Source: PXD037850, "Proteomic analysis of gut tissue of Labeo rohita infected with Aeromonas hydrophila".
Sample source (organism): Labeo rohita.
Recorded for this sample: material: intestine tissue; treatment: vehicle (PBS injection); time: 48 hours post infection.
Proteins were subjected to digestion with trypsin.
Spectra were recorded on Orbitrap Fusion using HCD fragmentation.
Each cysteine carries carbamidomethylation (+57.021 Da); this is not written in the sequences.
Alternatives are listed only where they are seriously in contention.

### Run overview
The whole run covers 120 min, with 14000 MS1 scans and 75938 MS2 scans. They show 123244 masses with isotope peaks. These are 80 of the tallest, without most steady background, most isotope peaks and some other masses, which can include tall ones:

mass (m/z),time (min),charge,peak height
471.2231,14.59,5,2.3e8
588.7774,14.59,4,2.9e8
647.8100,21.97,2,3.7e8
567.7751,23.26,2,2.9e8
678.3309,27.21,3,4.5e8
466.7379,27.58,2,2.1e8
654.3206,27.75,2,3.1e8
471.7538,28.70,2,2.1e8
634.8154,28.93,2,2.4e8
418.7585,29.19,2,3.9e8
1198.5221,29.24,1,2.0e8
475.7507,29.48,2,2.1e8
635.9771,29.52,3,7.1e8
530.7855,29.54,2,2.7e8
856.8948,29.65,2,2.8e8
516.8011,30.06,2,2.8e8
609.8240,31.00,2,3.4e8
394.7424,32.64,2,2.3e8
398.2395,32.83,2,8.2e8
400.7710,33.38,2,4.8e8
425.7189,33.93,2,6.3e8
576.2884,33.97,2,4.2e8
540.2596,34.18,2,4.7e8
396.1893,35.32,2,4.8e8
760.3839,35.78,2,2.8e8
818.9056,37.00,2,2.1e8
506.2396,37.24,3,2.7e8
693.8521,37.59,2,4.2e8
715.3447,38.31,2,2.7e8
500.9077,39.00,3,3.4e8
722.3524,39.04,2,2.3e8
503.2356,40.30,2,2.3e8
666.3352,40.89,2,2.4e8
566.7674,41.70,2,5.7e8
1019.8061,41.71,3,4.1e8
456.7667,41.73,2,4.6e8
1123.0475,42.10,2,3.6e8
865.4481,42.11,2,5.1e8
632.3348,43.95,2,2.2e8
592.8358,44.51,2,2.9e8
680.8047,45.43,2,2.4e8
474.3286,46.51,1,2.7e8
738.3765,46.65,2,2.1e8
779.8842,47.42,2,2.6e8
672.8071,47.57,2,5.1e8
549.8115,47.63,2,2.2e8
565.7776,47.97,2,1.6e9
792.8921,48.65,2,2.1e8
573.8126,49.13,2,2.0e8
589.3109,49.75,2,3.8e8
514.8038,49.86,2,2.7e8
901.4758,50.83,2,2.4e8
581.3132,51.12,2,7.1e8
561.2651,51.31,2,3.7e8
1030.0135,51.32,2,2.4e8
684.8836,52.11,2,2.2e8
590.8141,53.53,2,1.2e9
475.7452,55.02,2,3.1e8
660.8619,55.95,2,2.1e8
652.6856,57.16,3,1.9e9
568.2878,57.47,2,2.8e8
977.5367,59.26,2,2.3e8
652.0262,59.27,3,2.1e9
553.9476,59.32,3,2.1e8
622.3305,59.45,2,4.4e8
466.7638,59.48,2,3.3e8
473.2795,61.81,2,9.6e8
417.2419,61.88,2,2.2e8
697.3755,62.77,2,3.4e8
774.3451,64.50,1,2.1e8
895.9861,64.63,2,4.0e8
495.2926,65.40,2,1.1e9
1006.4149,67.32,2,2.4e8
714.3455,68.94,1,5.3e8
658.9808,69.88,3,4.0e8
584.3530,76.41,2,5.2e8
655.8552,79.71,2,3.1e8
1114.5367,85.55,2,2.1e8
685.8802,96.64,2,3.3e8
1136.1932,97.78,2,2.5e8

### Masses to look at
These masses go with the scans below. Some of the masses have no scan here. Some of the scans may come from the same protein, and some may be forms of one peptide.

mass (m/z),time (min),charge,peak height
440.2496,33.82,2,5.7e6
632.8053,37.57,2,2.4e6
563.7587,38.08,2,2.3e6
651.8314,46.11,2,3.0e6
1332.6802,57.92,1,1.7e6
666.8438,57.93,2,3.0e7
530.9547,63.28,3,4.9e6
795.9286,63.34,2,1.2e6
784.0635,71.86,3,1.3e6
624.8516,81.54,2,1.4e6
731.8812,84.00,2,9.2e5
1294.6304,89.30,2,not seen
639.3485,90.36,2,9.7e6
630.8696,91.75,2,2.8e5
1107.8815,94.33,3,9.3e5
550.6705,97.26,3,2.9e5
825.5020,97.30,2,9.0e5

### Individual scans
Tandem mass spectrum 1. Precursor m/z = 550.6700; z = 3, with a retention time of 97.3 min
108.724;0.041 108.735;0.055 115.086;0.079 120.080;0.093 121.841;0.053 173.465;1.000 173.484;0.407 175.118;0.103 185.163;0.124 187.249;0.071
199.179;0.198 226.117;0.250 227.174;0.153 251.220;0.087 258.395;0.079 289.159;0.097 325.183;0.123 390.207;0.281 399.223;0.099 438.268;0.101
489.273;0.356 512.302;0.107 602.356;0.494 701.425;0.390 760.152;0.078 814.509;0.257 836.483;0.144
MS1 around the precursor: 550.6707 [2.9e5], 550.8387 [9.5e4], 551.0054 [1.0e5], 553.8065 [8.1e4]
Peak labels: 175.118 is y1 +R | 289.159 is y3 +GG | 390.207 is y4 +T | 489.273 is y5 +V | 602.356 is y6 +L | 701.425 is y7 +V | 814.509 is y8 +L | 227.174 is b2 +IL | 512.302 is b5 +EGV | 836.483 is b8 +PQV | 199.179 is a2 | 226.117 is PQ internal | 325.183 is VPQ internal | 399.223 is LEGV internal | 438.268 is PQVL internal
Best match: ILEGVPQVLVLVTGGR
Conf.: 99%
Other candidates: none in contention
Protein: Collagen alpha-3(VI) chain-like protein (ROHU_018803, A0A498NB91)

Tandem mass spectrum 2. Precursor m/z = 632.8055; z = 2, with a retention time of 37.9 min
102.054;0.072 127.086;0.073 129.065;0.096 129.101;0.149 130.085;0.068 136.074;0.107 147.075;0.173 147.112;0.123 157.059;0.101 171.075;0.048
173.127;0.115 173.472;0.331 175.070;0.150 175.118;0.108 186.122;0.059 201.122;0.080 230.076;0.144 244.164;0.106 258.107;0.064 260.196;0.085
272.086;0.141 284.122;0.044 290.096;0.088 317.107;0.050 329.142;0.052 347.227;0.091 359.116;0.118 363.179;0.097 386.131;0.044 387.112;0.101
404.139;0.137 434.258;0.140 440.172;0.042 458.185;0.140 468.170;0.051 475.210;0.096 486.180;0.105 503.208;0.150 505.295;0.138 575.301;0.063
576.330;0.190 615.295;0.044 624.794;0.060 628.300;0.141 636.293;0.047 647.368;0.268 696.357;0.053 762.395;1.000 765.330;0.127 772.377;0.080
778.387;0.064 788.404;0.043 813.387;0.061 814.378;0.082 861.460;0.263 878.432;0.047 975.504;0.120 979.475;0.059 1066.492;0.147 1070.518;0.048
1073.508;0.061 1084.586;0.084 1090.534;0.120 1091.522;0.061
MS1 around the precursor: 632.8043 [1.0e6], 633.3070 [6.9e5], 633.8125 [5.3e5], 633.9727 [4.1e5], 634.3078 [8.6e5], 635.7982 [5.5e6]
Peak labels: 147.112 is y1 +K | 260.196 is y2 +L | 347.227 is y3 +S | 434.258 is y4 +S | 505.295 is y5 +A | 576.330 is y6 +A | 647.368 is y7 +A | 762.395 is y8 +D | 861.460 is y9 +V | 975.504 is y10 +N | 1090.534 is y11 +D | 175.070 is b2 +SS | 290.096 is b3 +D | 404.139 is b4 +N | 503.208 is b5 +V | 129.101 is y1-18 | 130.085 is y1-17 | 1073.508 is y11-17 | 157.059 is b2-18 | 272.086 is b3-18 | 386.131 is b4-18 | 387.112 is b4-17 | 486.180 is b5-17 | 147.075 is a2 | 475.210 is a5 | 173.127 is SL-28 internal | 201.122 is SL internal | 230.076 is DN internal | 258.107 is DAA internal | 317.107 is SDN internal | 329.142 is DNV internal
Best match: SSDNVDAAASSLK
Conf.: 99%
Other candidates: none in contention
Protein: Collagen alpha-3(VI) chain-like protein (ROHU_018803, A0A498NB91)

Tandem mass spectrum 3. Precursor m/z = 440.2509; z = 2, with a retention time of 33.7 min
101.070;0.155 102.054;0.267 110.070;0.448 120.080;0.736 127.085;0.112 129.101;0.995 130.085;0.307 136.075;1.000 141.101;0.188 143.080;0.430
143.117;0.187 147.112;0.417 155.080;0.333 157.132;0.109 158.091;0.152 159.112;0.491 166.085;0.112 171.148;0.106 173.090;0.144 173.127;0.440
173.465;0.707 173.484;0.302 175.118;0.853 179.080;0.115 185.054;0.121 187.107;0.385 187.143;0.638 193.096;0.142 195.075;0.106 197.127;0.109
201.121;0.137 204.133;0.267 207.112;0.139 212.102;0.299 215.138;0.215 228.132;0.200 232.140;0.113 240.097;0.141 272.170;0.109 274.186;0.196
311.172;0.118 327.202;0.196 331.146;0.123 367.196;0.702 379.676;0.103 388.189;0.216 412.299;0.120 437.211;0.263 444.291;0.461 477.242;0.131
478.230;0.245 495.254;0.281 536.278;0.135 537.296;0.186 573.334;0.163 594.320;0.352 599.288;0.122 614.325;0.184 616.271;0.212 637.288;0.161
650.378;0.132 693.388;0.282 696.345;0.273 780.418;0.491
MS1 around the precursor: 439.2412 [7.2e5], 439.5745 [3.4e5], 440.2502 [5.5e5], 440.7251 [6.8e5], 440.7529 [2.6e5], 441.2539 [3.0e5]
Peak labels: 147.112 is y1 +K | 204.133 is y2 +G | 367.196 is y3 +Y | 495.254 is y4 +Q | 594.320 is y5 +V | 693.388 is y6 +V | 780.418 is y7 +S | 187.107 is b2 +VS | 129.101 is y1-18 | 130.085 is y1-17 | 477.242 is y4-18 | 478.230 is y4-17 | 159.112 is a2 | 327.202 is VVQ internal | 101.070 is Q immonium | 136.075 is Y immonium
Best match: VSVVQYGK
Conf.: 99%
Other candidates: none in contention
Protein: Collagen alpha-3(VI) chain-like protein (ROHU_018803, A0A498NB91)

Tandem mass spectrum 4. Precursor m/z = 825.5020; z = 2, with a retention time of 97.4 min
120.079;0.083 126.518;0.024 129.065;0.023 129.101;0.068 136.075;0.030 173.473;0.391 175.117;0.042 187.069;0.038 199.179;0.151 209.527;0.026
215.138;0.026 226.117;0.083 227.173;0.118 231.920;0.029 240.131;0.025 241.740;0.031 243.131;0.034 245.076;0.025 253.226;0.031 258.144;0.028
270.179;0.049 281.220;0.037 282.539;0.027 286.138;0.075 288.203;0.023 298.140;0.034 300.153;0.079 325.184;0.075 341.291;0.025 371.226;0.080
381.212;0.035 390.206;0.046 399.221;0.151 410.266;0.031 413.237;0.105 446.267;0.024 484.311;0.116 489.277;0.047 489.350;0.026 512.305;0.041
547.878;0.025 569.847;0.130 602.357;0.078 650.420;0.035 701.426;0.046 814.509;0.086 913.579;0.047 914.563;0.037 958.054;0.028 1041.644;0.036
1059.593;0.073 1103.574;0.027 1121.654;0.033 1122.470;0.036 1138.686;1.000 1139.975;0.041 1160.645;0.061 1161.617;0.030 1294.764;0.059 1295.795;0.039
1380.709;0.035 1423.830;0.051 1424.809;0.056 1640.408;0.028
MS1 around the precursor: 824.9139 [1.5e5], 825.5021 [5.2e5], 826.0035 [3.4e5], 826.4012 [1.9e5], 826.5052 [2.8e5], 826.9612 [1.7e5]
The same neutral mass as scan 1, in a different charge state and at about the same time. The peaks in common include that scan's b2, b5, y1, y4, y5, y6, y7 and y8.
Peak labels: 175.117 is y1 +R | 390.206 is y4 +TGG | 489.277 is y5 +V | 602.357 is y6 +L | 701.426 is y7 +V | 814.509 is y8 +L | 913.579 is y9 +V | 1041.644 is y10 +Q | 1138.686 is y11 +P | 569.847 is y11^2+ | 1294.764 is y13 +GV | 1423.830 is y14 +E | 227.173 is b2 +IL | 413.237 is b4 +EG | 512.305 is b5 +V | 1121.654 is y11-17 | 199.179 is a2 | 484.311 is a5 | 187.069 is EG internal | 215.138 is LE-28 internal | 226.117 is PQ internal | 240.131 is VTG-18 internal | 243.131 is LE internal | 258.144 is VTG internal | 286.138 is EGV internal | 300.153 is LEG internal | 325.184 is VPQ internal | 371.226 is LVTG internal | 399.221 is LEGV internal | 650.420 is PQVLVL internal
Best match: ILEGVPQVLVLVTGGR
Conf.: 99%
Other candidates: none in contention
Protein: Collagen alpha-3(VI) chain-like protein (ROHU_018803, A0A498NB91)

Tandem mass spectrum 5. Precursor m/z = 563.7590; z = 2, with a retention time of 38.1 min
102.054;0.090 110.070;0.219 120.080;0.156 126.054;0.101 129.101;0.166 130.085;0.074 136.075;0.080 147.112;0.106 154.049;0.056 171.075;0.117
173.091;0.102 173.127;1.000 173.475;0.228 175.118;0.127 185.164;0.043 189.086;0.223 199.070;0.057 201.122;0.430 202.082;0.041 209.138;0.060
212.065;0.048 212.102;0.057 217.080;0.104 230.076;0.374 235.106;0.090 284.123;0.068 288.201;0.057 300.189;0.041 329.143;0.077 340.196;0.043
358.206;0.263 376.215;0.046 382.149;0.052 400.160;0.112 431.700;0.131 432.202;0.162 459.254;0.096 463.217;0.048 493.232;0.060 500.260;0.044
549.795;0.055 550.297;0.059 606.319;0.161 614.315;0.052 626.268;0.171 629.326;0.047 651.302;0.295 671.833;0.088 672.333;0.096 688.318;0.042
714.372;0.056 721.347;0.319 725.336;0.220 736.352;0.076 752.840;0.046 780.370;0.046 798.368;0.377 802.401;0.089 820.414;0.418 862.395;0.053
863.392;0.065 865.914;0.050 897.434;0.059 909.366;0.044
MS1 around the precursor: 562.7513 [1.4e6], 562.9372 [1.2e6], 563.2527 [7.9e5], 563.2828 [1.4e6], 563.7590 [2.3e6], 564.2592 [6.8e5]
Peak labels: 175.118 is y1 +R | 493.232 is y5 | 651.302 is y7 +SA | 798.368 is y8 +F | 897.434 is y9 +V | 230.076 is b2 +DN | 329.143 is b3 +V | 212.065 is b2-18 | 202.082 is a2 | 120.080 is F immonium
Best match: DNVFSASSGSR
Conf.: 99%
Other candidates: none in contention
Protein: Collagen alpha-3(VI) chain-like protein (ROHU_018803, A0A498NB91)
Likely interfering peptide: DFHVQCYR [z=2] - 400.160 is b3 | 626.268 is y4 | 725.336 is y5 | 862.395 is y6

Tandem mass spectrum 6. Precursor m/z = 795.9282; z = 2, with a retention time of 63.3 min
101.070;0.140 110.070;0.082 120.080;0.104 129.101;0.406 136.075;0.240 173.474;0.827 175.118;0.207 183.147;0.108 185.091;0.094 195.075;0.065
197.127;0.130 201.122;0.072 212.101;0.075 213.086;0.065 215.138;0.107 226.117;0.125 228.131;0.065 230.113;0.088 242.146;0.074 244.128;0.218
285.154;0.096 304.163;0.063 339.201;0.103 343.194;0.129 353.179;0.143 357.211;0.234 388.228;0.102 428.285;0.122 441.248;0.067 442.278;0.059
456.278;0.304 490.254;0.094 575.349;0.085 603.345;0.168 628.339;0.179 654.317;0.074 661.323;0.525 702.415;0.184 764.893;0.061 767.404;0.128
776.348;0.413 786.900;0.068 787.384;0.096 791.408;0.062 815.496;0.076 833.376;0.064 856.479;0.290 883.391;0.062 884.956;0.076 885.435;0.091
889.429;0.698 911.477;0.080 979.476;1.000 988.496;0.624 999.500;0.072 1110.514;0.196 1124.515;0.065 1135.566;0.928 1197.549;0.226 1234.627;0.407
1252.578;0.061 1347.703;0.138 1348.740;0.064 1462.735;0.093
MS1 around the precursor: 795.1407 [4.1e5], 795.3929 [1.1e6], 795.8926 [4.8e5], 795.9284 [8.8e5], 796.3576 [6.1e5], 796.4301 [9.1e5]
Peak labels: 175.118 is y1 +R | 388.228 is y4 +GVG | 661.323 is y7 +GSE | 776.348 is y8 +D | 889.429 is y9 +I | 988.496 is y10 +V | 1135.566 is y11 +F | 1234.627 is y12 +V | 1462.735 is y14 +DI | 244.128 is b2 +KD | 357.211 is b3 +I | 456.278 is b4 +V | 603.345 is b5 +F | 702.415 is b6 +V | 815.496 is b7 +I | 226.117 is b2-18 | 339.201 is b3-18 | 428.285 is a4 | 575.349 is a5 | 120.080 is F immonium
Best match: KDIVFVIDGSEGVGR
Conf.: 99%
Other candidates: none in contention
Protein: Collagen alpha-3(VI) chain-like protein (ROHU_018803, A0A498NB91)

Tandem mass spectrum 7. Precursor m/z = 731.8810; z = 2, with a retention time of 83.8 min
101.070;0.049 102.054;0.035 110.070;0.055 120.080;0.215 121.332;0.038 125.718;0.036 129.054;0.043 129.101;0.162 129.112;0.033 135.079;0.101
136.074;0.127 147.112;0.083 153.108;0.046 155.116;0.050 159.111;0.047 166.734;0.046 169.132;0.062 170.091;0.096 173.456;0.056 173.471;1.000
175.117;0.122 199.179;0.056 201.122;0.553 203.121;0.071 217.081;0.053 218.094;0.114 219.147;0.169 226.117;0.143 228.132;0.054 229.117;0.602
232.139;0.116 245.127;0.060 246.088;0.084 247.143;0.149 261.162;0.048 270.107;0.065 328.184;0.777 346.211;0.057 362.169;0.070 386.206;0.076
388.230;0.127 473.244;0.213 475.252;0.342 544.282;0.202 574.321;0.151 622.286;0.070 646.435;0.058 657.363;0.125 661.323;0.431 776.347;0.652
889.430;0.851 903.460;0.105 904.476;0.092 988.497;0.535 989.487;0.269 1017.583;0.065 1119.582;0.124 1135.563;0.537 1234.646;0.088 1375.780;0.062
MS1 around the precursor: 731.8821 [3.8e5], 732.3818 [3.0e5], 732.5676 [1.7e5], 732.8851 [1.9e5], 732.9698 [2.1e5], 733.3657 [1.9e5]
Relative to scan 6, this peptide measures about 128.09 Da lighter. The peaks in common include scan 6's y1, y4, y7, y8, y9, y10, y11 and y12. Shifted by that mass: that scan's b3 to 229.117 (b2 here), b4 to 328.184 (b3 here), b5 to 475.252 (b4 here), b6 to 574.321 (b5 here).
Peak labels: 175.117 is y1 +R | 232.139 is y2 +G | 388.230 is y4 +GV | 661.323 is y7 +GSE | 776.347 is y8 +D | 889.430 is y9 +I | 988.497 is y10 +V | 1135.563 is y11 +F | 1234.646 is y12 +V | 229.117 is b2 +DI | 328.184 is b3 +V | 475.252 is b4 +F | 574.321 is b5 +V | 201.122 is a2 | 217.081 is SE internal | 219.147 is VF-28 internal | 247.143 is VF internal | 346.211 is VFV internal | 102.054 is E immonium | 120.080 is F immonium | 129.112 is R immonium
Best match: DIVFVIDGSEGVGR
Conf.: 99%
Other candidates: none in contention
Protein: Collagen alpha-3(VI) chain-like protein (ROHU_018803, A0A498NB91)

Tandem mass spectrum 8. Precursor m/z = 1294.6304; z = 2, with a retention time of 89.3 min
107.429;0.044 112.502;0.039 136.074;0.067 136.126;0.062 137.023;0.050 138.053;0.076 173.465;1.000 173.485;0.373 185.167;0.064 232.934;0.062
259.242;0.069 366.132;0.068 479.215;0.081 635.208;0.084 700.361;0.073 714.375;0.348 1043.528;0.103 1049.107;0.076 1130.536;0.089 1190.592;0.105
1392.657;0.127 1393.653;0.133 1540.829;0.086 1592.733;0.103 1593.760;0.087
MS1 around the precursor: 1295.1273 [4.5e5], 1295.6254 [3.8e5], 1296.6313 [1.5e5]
Peak labels: 714.375 is y6 | 1043.528 is y9 +SEL | 1190.592 is y10 +F | 1392.657 is y12 +SD | 479.215 is b4 | 136.074 is Y immonium | 1393.653 is y12 isotope
Best match: ISYDPSYAVTVSDFSELPNVQEK
Conf.: 60%
Other candidates: none of these 40%
Protein: Collagen alpha-3(VI) chain-like protein (ROHU_018803, A0A498NB91), if the peptide is right

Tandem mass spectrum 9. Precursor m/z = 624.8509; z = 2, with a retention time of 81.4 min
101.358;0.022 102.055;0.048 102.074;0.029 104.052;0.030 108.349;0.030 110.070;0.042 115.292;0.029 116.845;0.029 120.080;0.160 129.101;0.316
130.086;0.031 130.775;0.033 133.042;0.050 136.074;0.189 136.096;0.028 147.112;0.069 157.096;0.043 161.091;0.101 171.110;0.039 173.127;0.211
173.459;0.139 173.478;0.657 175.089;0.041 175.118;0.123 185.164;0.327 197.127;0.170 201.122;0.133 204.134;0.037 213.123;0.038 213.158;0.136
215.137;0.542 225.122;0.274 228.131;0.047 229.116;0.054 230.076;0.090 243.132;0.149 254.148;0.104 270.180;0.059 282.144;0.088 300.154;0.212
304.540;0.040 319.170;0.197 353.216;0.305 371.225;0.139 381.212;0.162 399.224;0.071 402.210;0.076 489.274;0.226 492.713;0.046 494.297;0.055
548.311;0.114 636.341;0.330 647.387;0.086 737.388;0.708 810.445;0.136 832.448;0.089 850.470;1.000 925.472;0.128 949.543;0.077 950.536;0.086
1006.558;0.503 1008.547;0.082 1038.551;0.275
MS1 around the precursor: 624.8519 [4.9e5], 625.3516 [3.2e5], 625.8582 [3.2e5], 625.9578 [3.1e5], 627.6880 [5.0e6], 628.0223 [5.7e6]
Peak labels: 175.118 is y1 +R | 319.170 is y3 +GS | 489.274 is y5 +GI | 636.341 is y6 +F | 737.388 is y7 +T | 850.470 is y8 +L | 949.543 is y9 +V | 1006.558 is y10 +G | 243.132 is b2 +EL | 300.154 is b3 +G | 399.224 is b4 +V | 225.122 is b2-18 | 282.144 is b3-18 | 381.212 is b4-18 | 494.297 is b5-18 | 102.055 is a1 | 215.137 is a2 | 371.225 is a4 | 129.101 is GV-28 internal | 157.096 is GV internal | 171.110 is LG internal | 185.164 is VL-28 internal | 213.158 is VL internal | 228.131 is GIG internal | 270.180 is LGV internal | 120.080 is F immonium
Best match: ELGVLTFGIGSR
Conf.: 99%
Other candidates: none in contention
Protein: Collagen alpha-3(VI) chain-like protein (ROHU_018803, A0A498NB91)

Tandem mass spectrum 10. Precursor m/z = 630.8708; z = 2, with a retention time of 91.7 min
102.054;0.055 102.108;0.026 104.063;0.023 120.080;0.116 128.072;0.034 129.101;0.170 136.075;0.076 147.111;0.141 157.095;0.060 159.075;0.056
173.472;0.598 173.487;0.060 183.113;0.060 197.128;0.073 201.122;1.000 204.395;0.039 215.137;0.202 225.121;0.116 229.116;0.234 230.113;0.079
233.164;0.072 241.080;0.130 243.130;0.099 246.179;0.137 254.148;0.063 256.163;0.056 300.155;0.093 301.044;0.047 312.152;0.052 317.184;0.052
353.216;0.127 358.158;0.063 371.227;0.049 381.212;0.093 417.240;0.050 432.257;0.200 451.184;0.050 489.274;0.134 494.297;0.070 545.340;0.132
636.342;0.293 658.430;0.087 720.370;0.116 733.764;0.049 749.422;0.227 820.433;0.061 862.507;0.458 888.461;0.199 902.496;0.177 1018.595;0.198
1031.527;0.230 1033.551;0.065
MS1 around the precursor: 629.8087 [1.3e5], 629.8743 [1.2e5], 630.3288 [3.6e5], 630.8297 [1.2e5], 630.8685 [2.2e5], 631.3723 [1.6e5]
Peak labels: 432.257 is y4 | 489.274 is y5 +G | 636.342 is y6 +F | 749.422 is y7 +I | 862.507 is y8 +L | 1018.595 is y10 +GV | 243.130 is b2 +EL | 300.155 is b3 +G | 225.121 is b2-18 | 381.212 is b4-18 | 494.297 is b5-18 | 102.054 is a1 | 215.137 is a2 | 120.080 is F immonium
Best match: ELGVLIFGIGSR
Conf.: 99%
Other candidates: none in contention
Protein: Collagen alpha-3(VI) chain-like protein (ROHU_018803, A0A498NB91)
Likely interfering peptide: DLEDEILWVK [z=2] - 147.111 is y1 | 229.116 is b2 | 246.179 is y2 | 358.158 is b3 | 545.340 is y4 | 902.496 is y7 | 1031.527 is y8

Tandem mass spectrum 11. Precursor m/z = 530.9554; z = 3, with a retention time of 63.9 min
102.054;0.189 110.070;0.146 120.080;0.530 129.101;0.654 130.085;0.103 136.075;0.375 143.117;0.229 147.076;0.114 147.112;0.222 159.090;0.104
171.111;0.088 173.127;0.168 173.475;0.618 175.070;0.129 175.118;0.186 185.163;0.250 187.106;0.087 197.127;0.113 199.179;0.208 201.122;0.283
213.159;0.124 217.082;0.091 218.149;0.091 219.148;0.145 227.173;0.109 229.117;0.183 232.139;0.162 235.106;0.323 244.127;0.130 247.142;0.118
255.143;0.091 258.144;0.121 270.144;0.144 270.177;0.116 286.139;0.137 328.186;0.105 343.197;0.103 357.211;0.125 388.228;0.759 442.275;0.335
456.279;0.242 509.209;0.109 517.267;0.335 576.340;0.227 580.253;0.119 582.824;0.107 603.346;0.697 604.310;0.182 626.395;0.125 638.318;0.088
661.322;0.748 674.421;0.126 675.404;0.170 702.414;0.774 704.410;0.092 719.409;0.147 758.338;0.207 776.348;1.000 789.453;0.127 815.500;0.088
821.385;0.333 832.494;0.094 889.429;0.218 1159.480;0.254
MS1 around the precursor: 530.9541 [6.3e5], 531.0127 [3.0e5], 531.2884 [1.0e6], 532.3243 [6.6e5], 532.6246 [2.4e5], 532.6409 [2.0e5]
The same neutral mass as scan 6, in a different charge state. Recurring here: scan 6's b5, b6, b7, y1, y4, y7, y8 and y9.
Peak labels: 175.118 is y1 +R | 232.139 is y2 +G | 388.228 is y4 +GV | 517.267 is y5 +E | 661.322 is y7 +GS | 776.348 is y8 +D | 889.429 is y9 +I | 244.127 is b2 +KD | 357.211 is b3 +I | 456.279 is b4 +V | 603.346 is b5 +F | 702.414 is b6 +V | 815.500 is b7 +I | 758.338 is y8-18 | 343.197 is b6-17^2+ | 674.421 is a6 | 185.163 is IV-28 internal | 201.122 is DI-28 internal | 213.159 is IV internal | 217.082 is SE internal | 219.148 is VF-28 internal | 229.117 is DI internal | 247.142 is VF internal | 286.139 is IDG internal | 328.186 is DIV internal | 102.054 is E immonium | 120.080 is F immonium
Best match: KDIVFVIDGSEGVGR
Conf.: 99%
Other candidates: none in contention
Protein: Collagen alpha-3(VI) chain-like protein (ROHU_018803, A0A498NB91)

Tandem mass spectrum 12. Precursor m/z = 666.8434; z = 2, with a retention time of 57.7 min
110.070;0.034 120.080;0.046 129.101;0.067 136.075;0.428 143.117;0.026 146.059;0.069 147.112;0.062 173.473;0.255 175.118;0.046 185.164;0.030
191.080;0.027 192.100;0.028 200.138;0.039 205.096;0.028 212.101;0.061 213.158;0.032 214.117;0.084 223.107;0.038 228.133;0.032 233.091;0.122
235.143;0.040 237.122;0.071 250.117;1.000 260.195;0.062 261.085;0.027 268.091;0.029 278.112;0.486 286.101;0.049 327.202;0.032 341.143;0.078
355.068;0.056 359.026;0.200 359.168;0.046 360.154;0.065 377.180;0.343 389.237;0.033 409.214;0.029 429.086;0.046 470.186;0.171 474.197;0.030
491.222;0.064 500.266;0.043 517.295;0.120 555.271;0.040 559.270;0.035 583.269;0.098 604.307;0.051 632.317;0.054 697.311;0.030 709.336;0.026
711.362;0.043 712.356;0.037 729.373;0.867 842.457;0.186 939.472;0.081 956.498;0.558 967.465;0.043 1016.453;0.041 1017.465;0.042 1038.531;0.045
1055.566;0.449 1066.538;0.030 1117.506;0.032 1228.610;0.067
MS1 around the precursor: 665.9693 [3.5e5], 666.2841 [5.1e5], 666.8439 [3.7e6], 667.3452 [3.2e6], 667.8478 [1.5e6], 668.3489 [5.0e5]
Peak labels: 147.112 is y1 +K | 260.195 is y2 +L | 389.237 is y3 +E | 517.295 is y4 +Q | 632.317 is y5 +D | 729.373 is y6 +P | 842.457 is y7 +L | 956.498 is y8 +N | 1055.566 is y9 +V | 278.112 is b2 +NY | 377.180 is b3 +V | 491.222 is b4 +N | 604.307 is b5 +L | 129.101 is y1-18 | 500.266 is y4-17 | 711.362 is y6-18 | 939.472 is y8-17 | 1038.531 is y9-17 | 261.085 is b2-17 | 359.168 is b3-18 | 360.154 is b3-17 | 474.197 is b4-17 | 250.117 is a2 | 200.138 is NL-28 internal | 214.117 is VN internal | 228.133 is NL internal | 327.202 is VNL internal | 341.143 is PDQ internal | 470.186 is PDQE internal | 583.269 is PDQEL internal | 136.075 is Y immonium
Best match: NYVNLPDQELK
Conf.: 99%
Other candidates: none in contention
Protein: Collagen alpha-3(VI) chain-like protein (ROHU_018803, A0A498NB91)

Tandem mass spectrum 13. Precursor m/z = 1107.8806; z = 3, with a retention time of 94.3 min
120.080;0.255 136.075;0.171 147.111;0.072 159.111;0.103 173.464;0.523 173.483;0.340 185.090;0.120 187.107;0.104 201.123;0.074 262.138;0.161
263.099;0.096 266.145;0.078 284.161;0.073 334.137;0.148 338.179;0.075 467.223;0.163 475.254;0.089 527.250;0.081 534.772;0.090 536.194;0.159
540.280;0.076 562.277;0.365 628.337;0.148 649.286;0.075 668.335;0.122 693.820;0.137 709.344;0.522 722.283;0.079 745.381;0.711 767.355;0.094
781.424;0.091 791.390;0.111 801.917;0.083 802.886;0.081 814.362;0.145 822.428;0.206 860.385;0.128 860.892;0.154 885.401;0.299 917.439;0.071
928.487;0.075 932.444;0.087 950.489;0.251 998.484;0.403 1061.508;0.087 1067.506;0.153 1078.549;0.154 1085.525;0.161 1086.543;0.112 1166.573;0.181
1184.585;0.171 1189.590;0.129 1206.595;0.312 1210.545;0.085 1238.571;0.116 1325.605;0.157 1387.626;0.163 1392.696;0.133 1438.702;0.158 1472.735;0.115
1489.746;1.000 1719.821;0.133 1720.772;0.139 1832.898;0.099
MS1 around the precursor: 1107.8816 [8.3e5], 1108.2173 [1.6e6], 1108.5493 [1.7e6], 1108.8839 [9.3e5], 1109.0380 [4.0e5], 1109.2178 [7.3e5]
Peak labels: 147.111 is y1 +K | 262.138 is y2 +D | 475.254 is y4 +NV | 562.277 is y5 +S | 709.344 is y6 +F | 822.428 is y7 +I | 950.489 is y8 +Q | 1078.549 is y9 +Q | 1206.595 is y10 +Q | 1392.696 is y12 +SV | 1489.746 is y13 +P | 745.381 is y13^2+ | 801.917 is y14^2+ +L | 201.123 is b2 +IS | 338.179 is b3 +H | 467.223 is b4 +E | 814.362 is b7 +PSY | 885.401 is b8 +A | 998.484 is b9 +L | 1085.525 is b10 +S | 1184.585 is b11 +V | 693.820 is b13^2+ +SD | 767.355 is b14^2+ +F | 802.886 is b15^2+ +A | 860.385 is b16^2+ +D | 1061.508 is y9-17 | 1189.590 is y10-17 | 1472.735 is y13-17 | 1067.506 is b10-18 | 1166.573 is b11-18 | 159.111 is SV-28 internal | 185.090 is PS internal | 187.107 is SV internal | 263.099 is DF internal | 334.137 is DFA internal | 668.335 is PSVQQQ internal | 120.080 is F immonium | 136.075 is Y immonium | 860.892 is b16^2+ isotope
Best match: ISHEPSYALSVSDFADLPSVQQQIFSNVDK
Conf.: 99%
Other candidates: none in contention
Protein: Collagen alpha-3(VI) chain-like protein (ROHU_018803, A0A498NB91)

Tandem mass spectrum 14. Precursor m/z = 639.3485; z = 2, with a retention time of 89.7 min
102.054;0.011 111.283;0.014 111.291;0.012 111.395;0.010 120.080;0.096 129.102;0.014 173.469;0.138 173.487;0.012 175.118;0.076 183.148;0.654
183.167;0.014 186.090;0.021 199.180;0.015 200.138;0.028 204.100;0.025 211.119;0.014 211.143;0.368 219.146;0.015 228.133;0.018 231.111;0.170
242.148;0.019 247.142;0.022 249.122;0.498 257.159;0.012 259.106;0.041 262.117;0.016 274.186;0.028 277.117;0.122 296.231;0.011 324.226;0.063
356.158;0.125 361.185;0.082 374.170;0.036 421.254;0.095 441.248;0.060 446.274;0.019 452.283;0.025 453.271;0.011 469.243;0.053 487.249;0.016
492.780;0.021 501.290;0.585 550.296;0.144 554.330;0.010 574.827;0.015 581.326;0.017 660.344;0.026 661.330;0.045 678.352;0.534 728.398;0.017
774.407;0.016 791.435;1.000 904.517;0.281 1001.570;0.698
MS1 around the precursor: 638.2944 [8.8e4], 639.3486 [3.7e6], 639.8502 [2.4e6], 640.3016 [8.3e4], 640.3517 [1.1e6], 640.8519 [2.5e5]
Peak labels: 175.118 is y1 +R | 274.186 is y2 +V | 421.254 is y3 +F | 550.296 is y4 +E | 678.352 is y5 +Q | 791.435 is y6 +I | 904.517 is y7 +I | 1001.570 is y8 +P | 501.290 is y8^2+ | 574.827 is y9^2+ +F | 277.117 is b2 +EF | 374.170 is b3 +P | 487.249 is b4 +I | 728.398 is b6 +IQ | 257.159 is y2-17 | 660.344 is y5-18 | 661.330 is y5-17 | 774.407 is y6-17 | 492.780 is y8-17^2+ | 259.106 is b2-18 | 356.158 is b3-18 | 469.243 is b4-18 | 102.054 is a1 | 249.122 is a2 | 183.148 is PI-28 internal | 211.143 is PI internal | 219.146 is FV-28 internal | 242.148 is IQ internal | 247.142 is FV internal | 324.226 is PII internal | 452.283 is PIIQ internal | 581.326 is PIIQE internal | 120.080 is F immonium
Best match: EFPIIQEFVR
Conf.: 99%
Other candidates: none in contention
Protein: Collagen alpha-3(VI) chain-like protein (ROHU_018803, A0A498NB91)

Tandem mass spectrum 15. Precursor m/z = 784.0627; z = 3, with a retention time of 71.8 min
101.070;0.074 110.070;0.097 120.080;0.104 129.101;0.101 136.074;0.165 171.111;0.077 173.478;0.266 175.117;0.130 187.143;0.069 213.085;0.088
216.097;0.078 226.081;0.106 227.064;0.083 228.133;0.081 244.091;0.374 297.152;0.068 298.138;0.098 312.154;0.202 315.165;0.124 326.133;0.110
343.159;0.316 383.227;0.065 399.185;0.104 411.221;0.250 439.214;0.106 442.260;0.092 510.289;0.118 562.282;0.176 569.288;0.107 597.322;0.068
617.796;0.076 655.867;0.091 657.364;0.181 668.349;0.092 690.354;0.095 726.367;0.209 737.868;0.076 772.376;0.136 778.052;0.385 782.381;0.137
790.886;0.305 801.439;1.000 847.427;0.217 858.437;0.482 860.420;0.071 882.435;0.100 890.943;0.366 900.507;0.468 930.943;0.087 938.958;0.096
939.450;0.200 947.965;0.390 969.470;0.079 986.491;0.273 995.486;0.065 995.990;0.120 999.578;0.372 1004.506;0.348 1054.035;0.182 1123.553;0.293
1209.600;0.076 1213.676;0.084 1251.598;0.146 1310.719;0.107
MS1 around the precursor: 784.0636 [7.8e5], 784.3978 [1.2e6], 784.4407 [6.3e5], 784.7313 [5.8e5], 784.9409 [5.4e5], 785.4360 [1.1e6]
Peak labels: 175.117 is y1 +R | 657.364 is y6 | 858.437 is y9 +GGS | 986.491 is y10 +Q | 1123.553 is y11 +H | 562.282 is y11^2+ | 726.367 is y14^2+ +SLQ | 790.886 is y15^2+ +E | 847.427 is y16^2+ +I | 890.943 is y17^2+ +S | 947.965 is y18^2+ +N | 1004.506 is y19^2+ +L | 1054.035 is y20^2+ +V | 244.091 is b2 +QD | 343.159 is b3 +V | 969.470 is y10-17 | 617.796 is y12-17^2+ | 782.381 is y15-17^2+ | 882.435 is y17-17^2+ | 938.958 is y18-18^2+ | 939.450 is y18-17^2+ | 995.990 is y19-17^2+ | 226.081 is b2-18 | 227.064 is b2-17 | 326.133 is b3-17 | 439.214 is b4-17 | 1209.600 is b11-18 | 737.868 is b13-18^2+ | 101.070 is a1 | 216.097 is a2 | 315.165 is a3 | 778.052 is p-18^3+ | 228.133 is LN internal | 110.070 is H immonium
Best match: QDVLNSIESLQHQGGSPLNTGR
Conf.: 99%
Other candidates: none in contention
Protein: Collagen alpha-3(VI) chain-like protein (ROHU_018803, A0A498NB91)
Likely interfering peptide: VASPDVVVPTLDTVR [z=2] - 171.111 is b2 | 569.288 is b6 | 801.439 is y7 | 900.507 is y8 | 999.578 is y9 | 1213.676 is y11 | 1310.719 is y12

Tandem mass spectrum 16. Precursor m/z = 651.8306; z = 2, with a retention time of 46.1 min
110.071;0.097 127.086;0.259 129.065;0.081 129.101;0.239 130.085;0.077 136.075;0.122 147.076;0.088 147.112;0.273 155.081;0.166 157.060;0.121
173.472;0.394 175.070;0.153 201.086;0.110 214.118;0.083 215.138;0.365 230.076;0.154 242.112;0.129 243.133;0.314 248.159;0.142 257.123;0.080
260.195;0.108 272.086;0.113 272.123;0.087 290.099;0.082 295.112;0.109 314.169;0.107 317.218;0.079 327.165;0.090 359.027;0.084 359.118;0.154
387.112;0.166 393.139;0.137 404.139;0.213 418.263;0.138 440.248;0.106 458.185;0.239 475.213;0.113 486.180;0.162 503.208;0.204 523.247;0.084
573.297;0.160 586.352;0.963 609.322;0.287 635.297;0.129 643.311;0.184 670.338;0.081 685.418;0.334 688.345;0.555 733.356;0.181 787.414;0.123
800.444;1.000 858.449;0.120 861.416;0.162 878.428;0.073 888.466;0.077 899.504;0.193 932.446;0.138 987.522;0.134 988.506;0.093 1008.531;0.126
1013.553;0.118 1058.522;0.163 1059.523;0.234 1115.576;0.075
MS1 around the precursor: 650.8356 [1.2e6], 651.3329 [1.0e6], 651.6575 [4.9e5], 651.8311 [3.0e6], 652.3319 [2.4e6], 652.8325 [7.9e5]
Peak labels: 147.112 is y1 +K | 260.195 is y2 +L | 418.263 is y4 +SA | 586.352 is y6 +PA | 685.418 is y7 +V | 800.444 is y8 +D | 899.504 is y9 +V | 1013.553 is y10 +N | 175.070 is b2 +SS | 290.099 is b3 +D | 404.139 is b4 +N | 503.208 is b5 +V | 129.101 is y1-18 | 130.085 is y1-17 | 157.060 is b2-18 | 272.086 is b3-18 | 387.112 is b4-17 | 486.180 is b5-17 | 147.076 is a2 | 475.213 is a5 | 643.311 is p-17^2+ | 327.165 is PASA internal | 440.248 is PASAL internal
Best match: SSDNVDVPASALK
Conf.: 99%
Other candidates: none in contention
Protein: Collagen alpha-3(VI) chain-like protein (ROHU_018803, A0A498NB91)
Likely interfering peptide: LEAEAVPEVSEK [z=2] - 243.133 is b2 | 314.169 is b3 | 688.345 is y6 | 787.414 is y7 | 858.449 is y8 | 1058.522 is y10

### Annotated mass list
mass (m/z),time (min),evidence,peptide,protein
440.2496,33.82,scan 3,VSVVQYGK,Collagen alpha-3(VI) chain-like protein (A0A498NB91)
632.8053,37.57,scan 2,SSDNVDAAASSLK,Collagen alpha-3(VI) chain-like protein (A0A498NB91)
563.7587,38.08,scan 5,DNVFSASSGSR,Collagen alpha-3(VI) chain-like protein (A0A498NB91)
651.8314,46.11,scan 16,SSDNVDVPASALK,Collagen alpha-3(VI) chain-like protein (A0A498NB91)
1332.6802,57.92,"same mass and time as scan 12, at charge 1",NYVNLPDQELK,Collagen alpha-3(VI) chain-like protein (A0A498NB91)
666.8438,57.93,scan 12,NYVNLPDQELK,Collagen alpha-3(VI) chain-like protein (A0A498NB91)
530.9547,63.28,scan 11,KDIVFVIDGSEGVGR,Collagen alpha-3(VI) chain-like protein (A0A498NB91)
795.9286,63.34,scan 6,KDIVFVIDGSEGVGR,Collagen alpha-3(VI) chain-like protein (A0A498NB91)
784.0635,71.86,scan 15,QDVLNSIESLQHQGGSPLNTGR,Collagen alpha-3(VI) chain-like protein (A0A498NB91)
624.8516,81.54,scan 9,ELGVLTFGIGSR,Collagen alpha-3(VI) chain-like protein (A0A498NB91)
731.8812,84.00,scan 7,DIVFVIDGSEGVGR,Collagen alpha-3(VI) chain-like protein (A0A498NB91)
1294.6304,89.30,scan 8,ISYDPSYAVTVSDFSELPNVQEK (uncertain),"Collagen alpha-3(VI) chain-like protein (A0A498NB91), if the peptide is right"
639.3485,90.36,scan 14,EFPIIQEFVR,Collagen alpha-3(VI) chain-like protein (A0A498NB91)
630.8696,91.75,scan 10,ELGVLIFGIGSR,Collagen alpha-3(VI) chain-like protein (A0A498NB91)
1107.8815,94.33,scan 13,ISHEPSYALSVSDFADLPSVQQQIFSNVDK,Collagen alpha-3(VI) chain-like protein (A0A498NB91)
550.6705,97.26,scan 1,ILEGVPQVLVLVTGGR,Collagen alpha-3(VI) chain-like protein (A0A498NB91)
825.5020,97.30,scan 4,ILEGVPQVLVLVTGGR,Collagen alpha-3(VI) chain-like protein (A0A498NB91)

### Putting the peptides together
- Scans 1, 2, 3, 4, 5, 6, 7, 9, 10, 11, 12, 13, 14, 15 and 16: 13 peptides of Collagen alpha-3(VI) chain-like protein (ROHU_018803, A0A498NB91). These scans cover residues 813-823, 1202-1223, 1241-1256, 1667-1678, 1854-1866, 2065-2076, 2086-2115, 2225-2235, 2252-2264, 2575-2582 and 2934-2958 of its 4941 residues. Scan 8 may belong here too.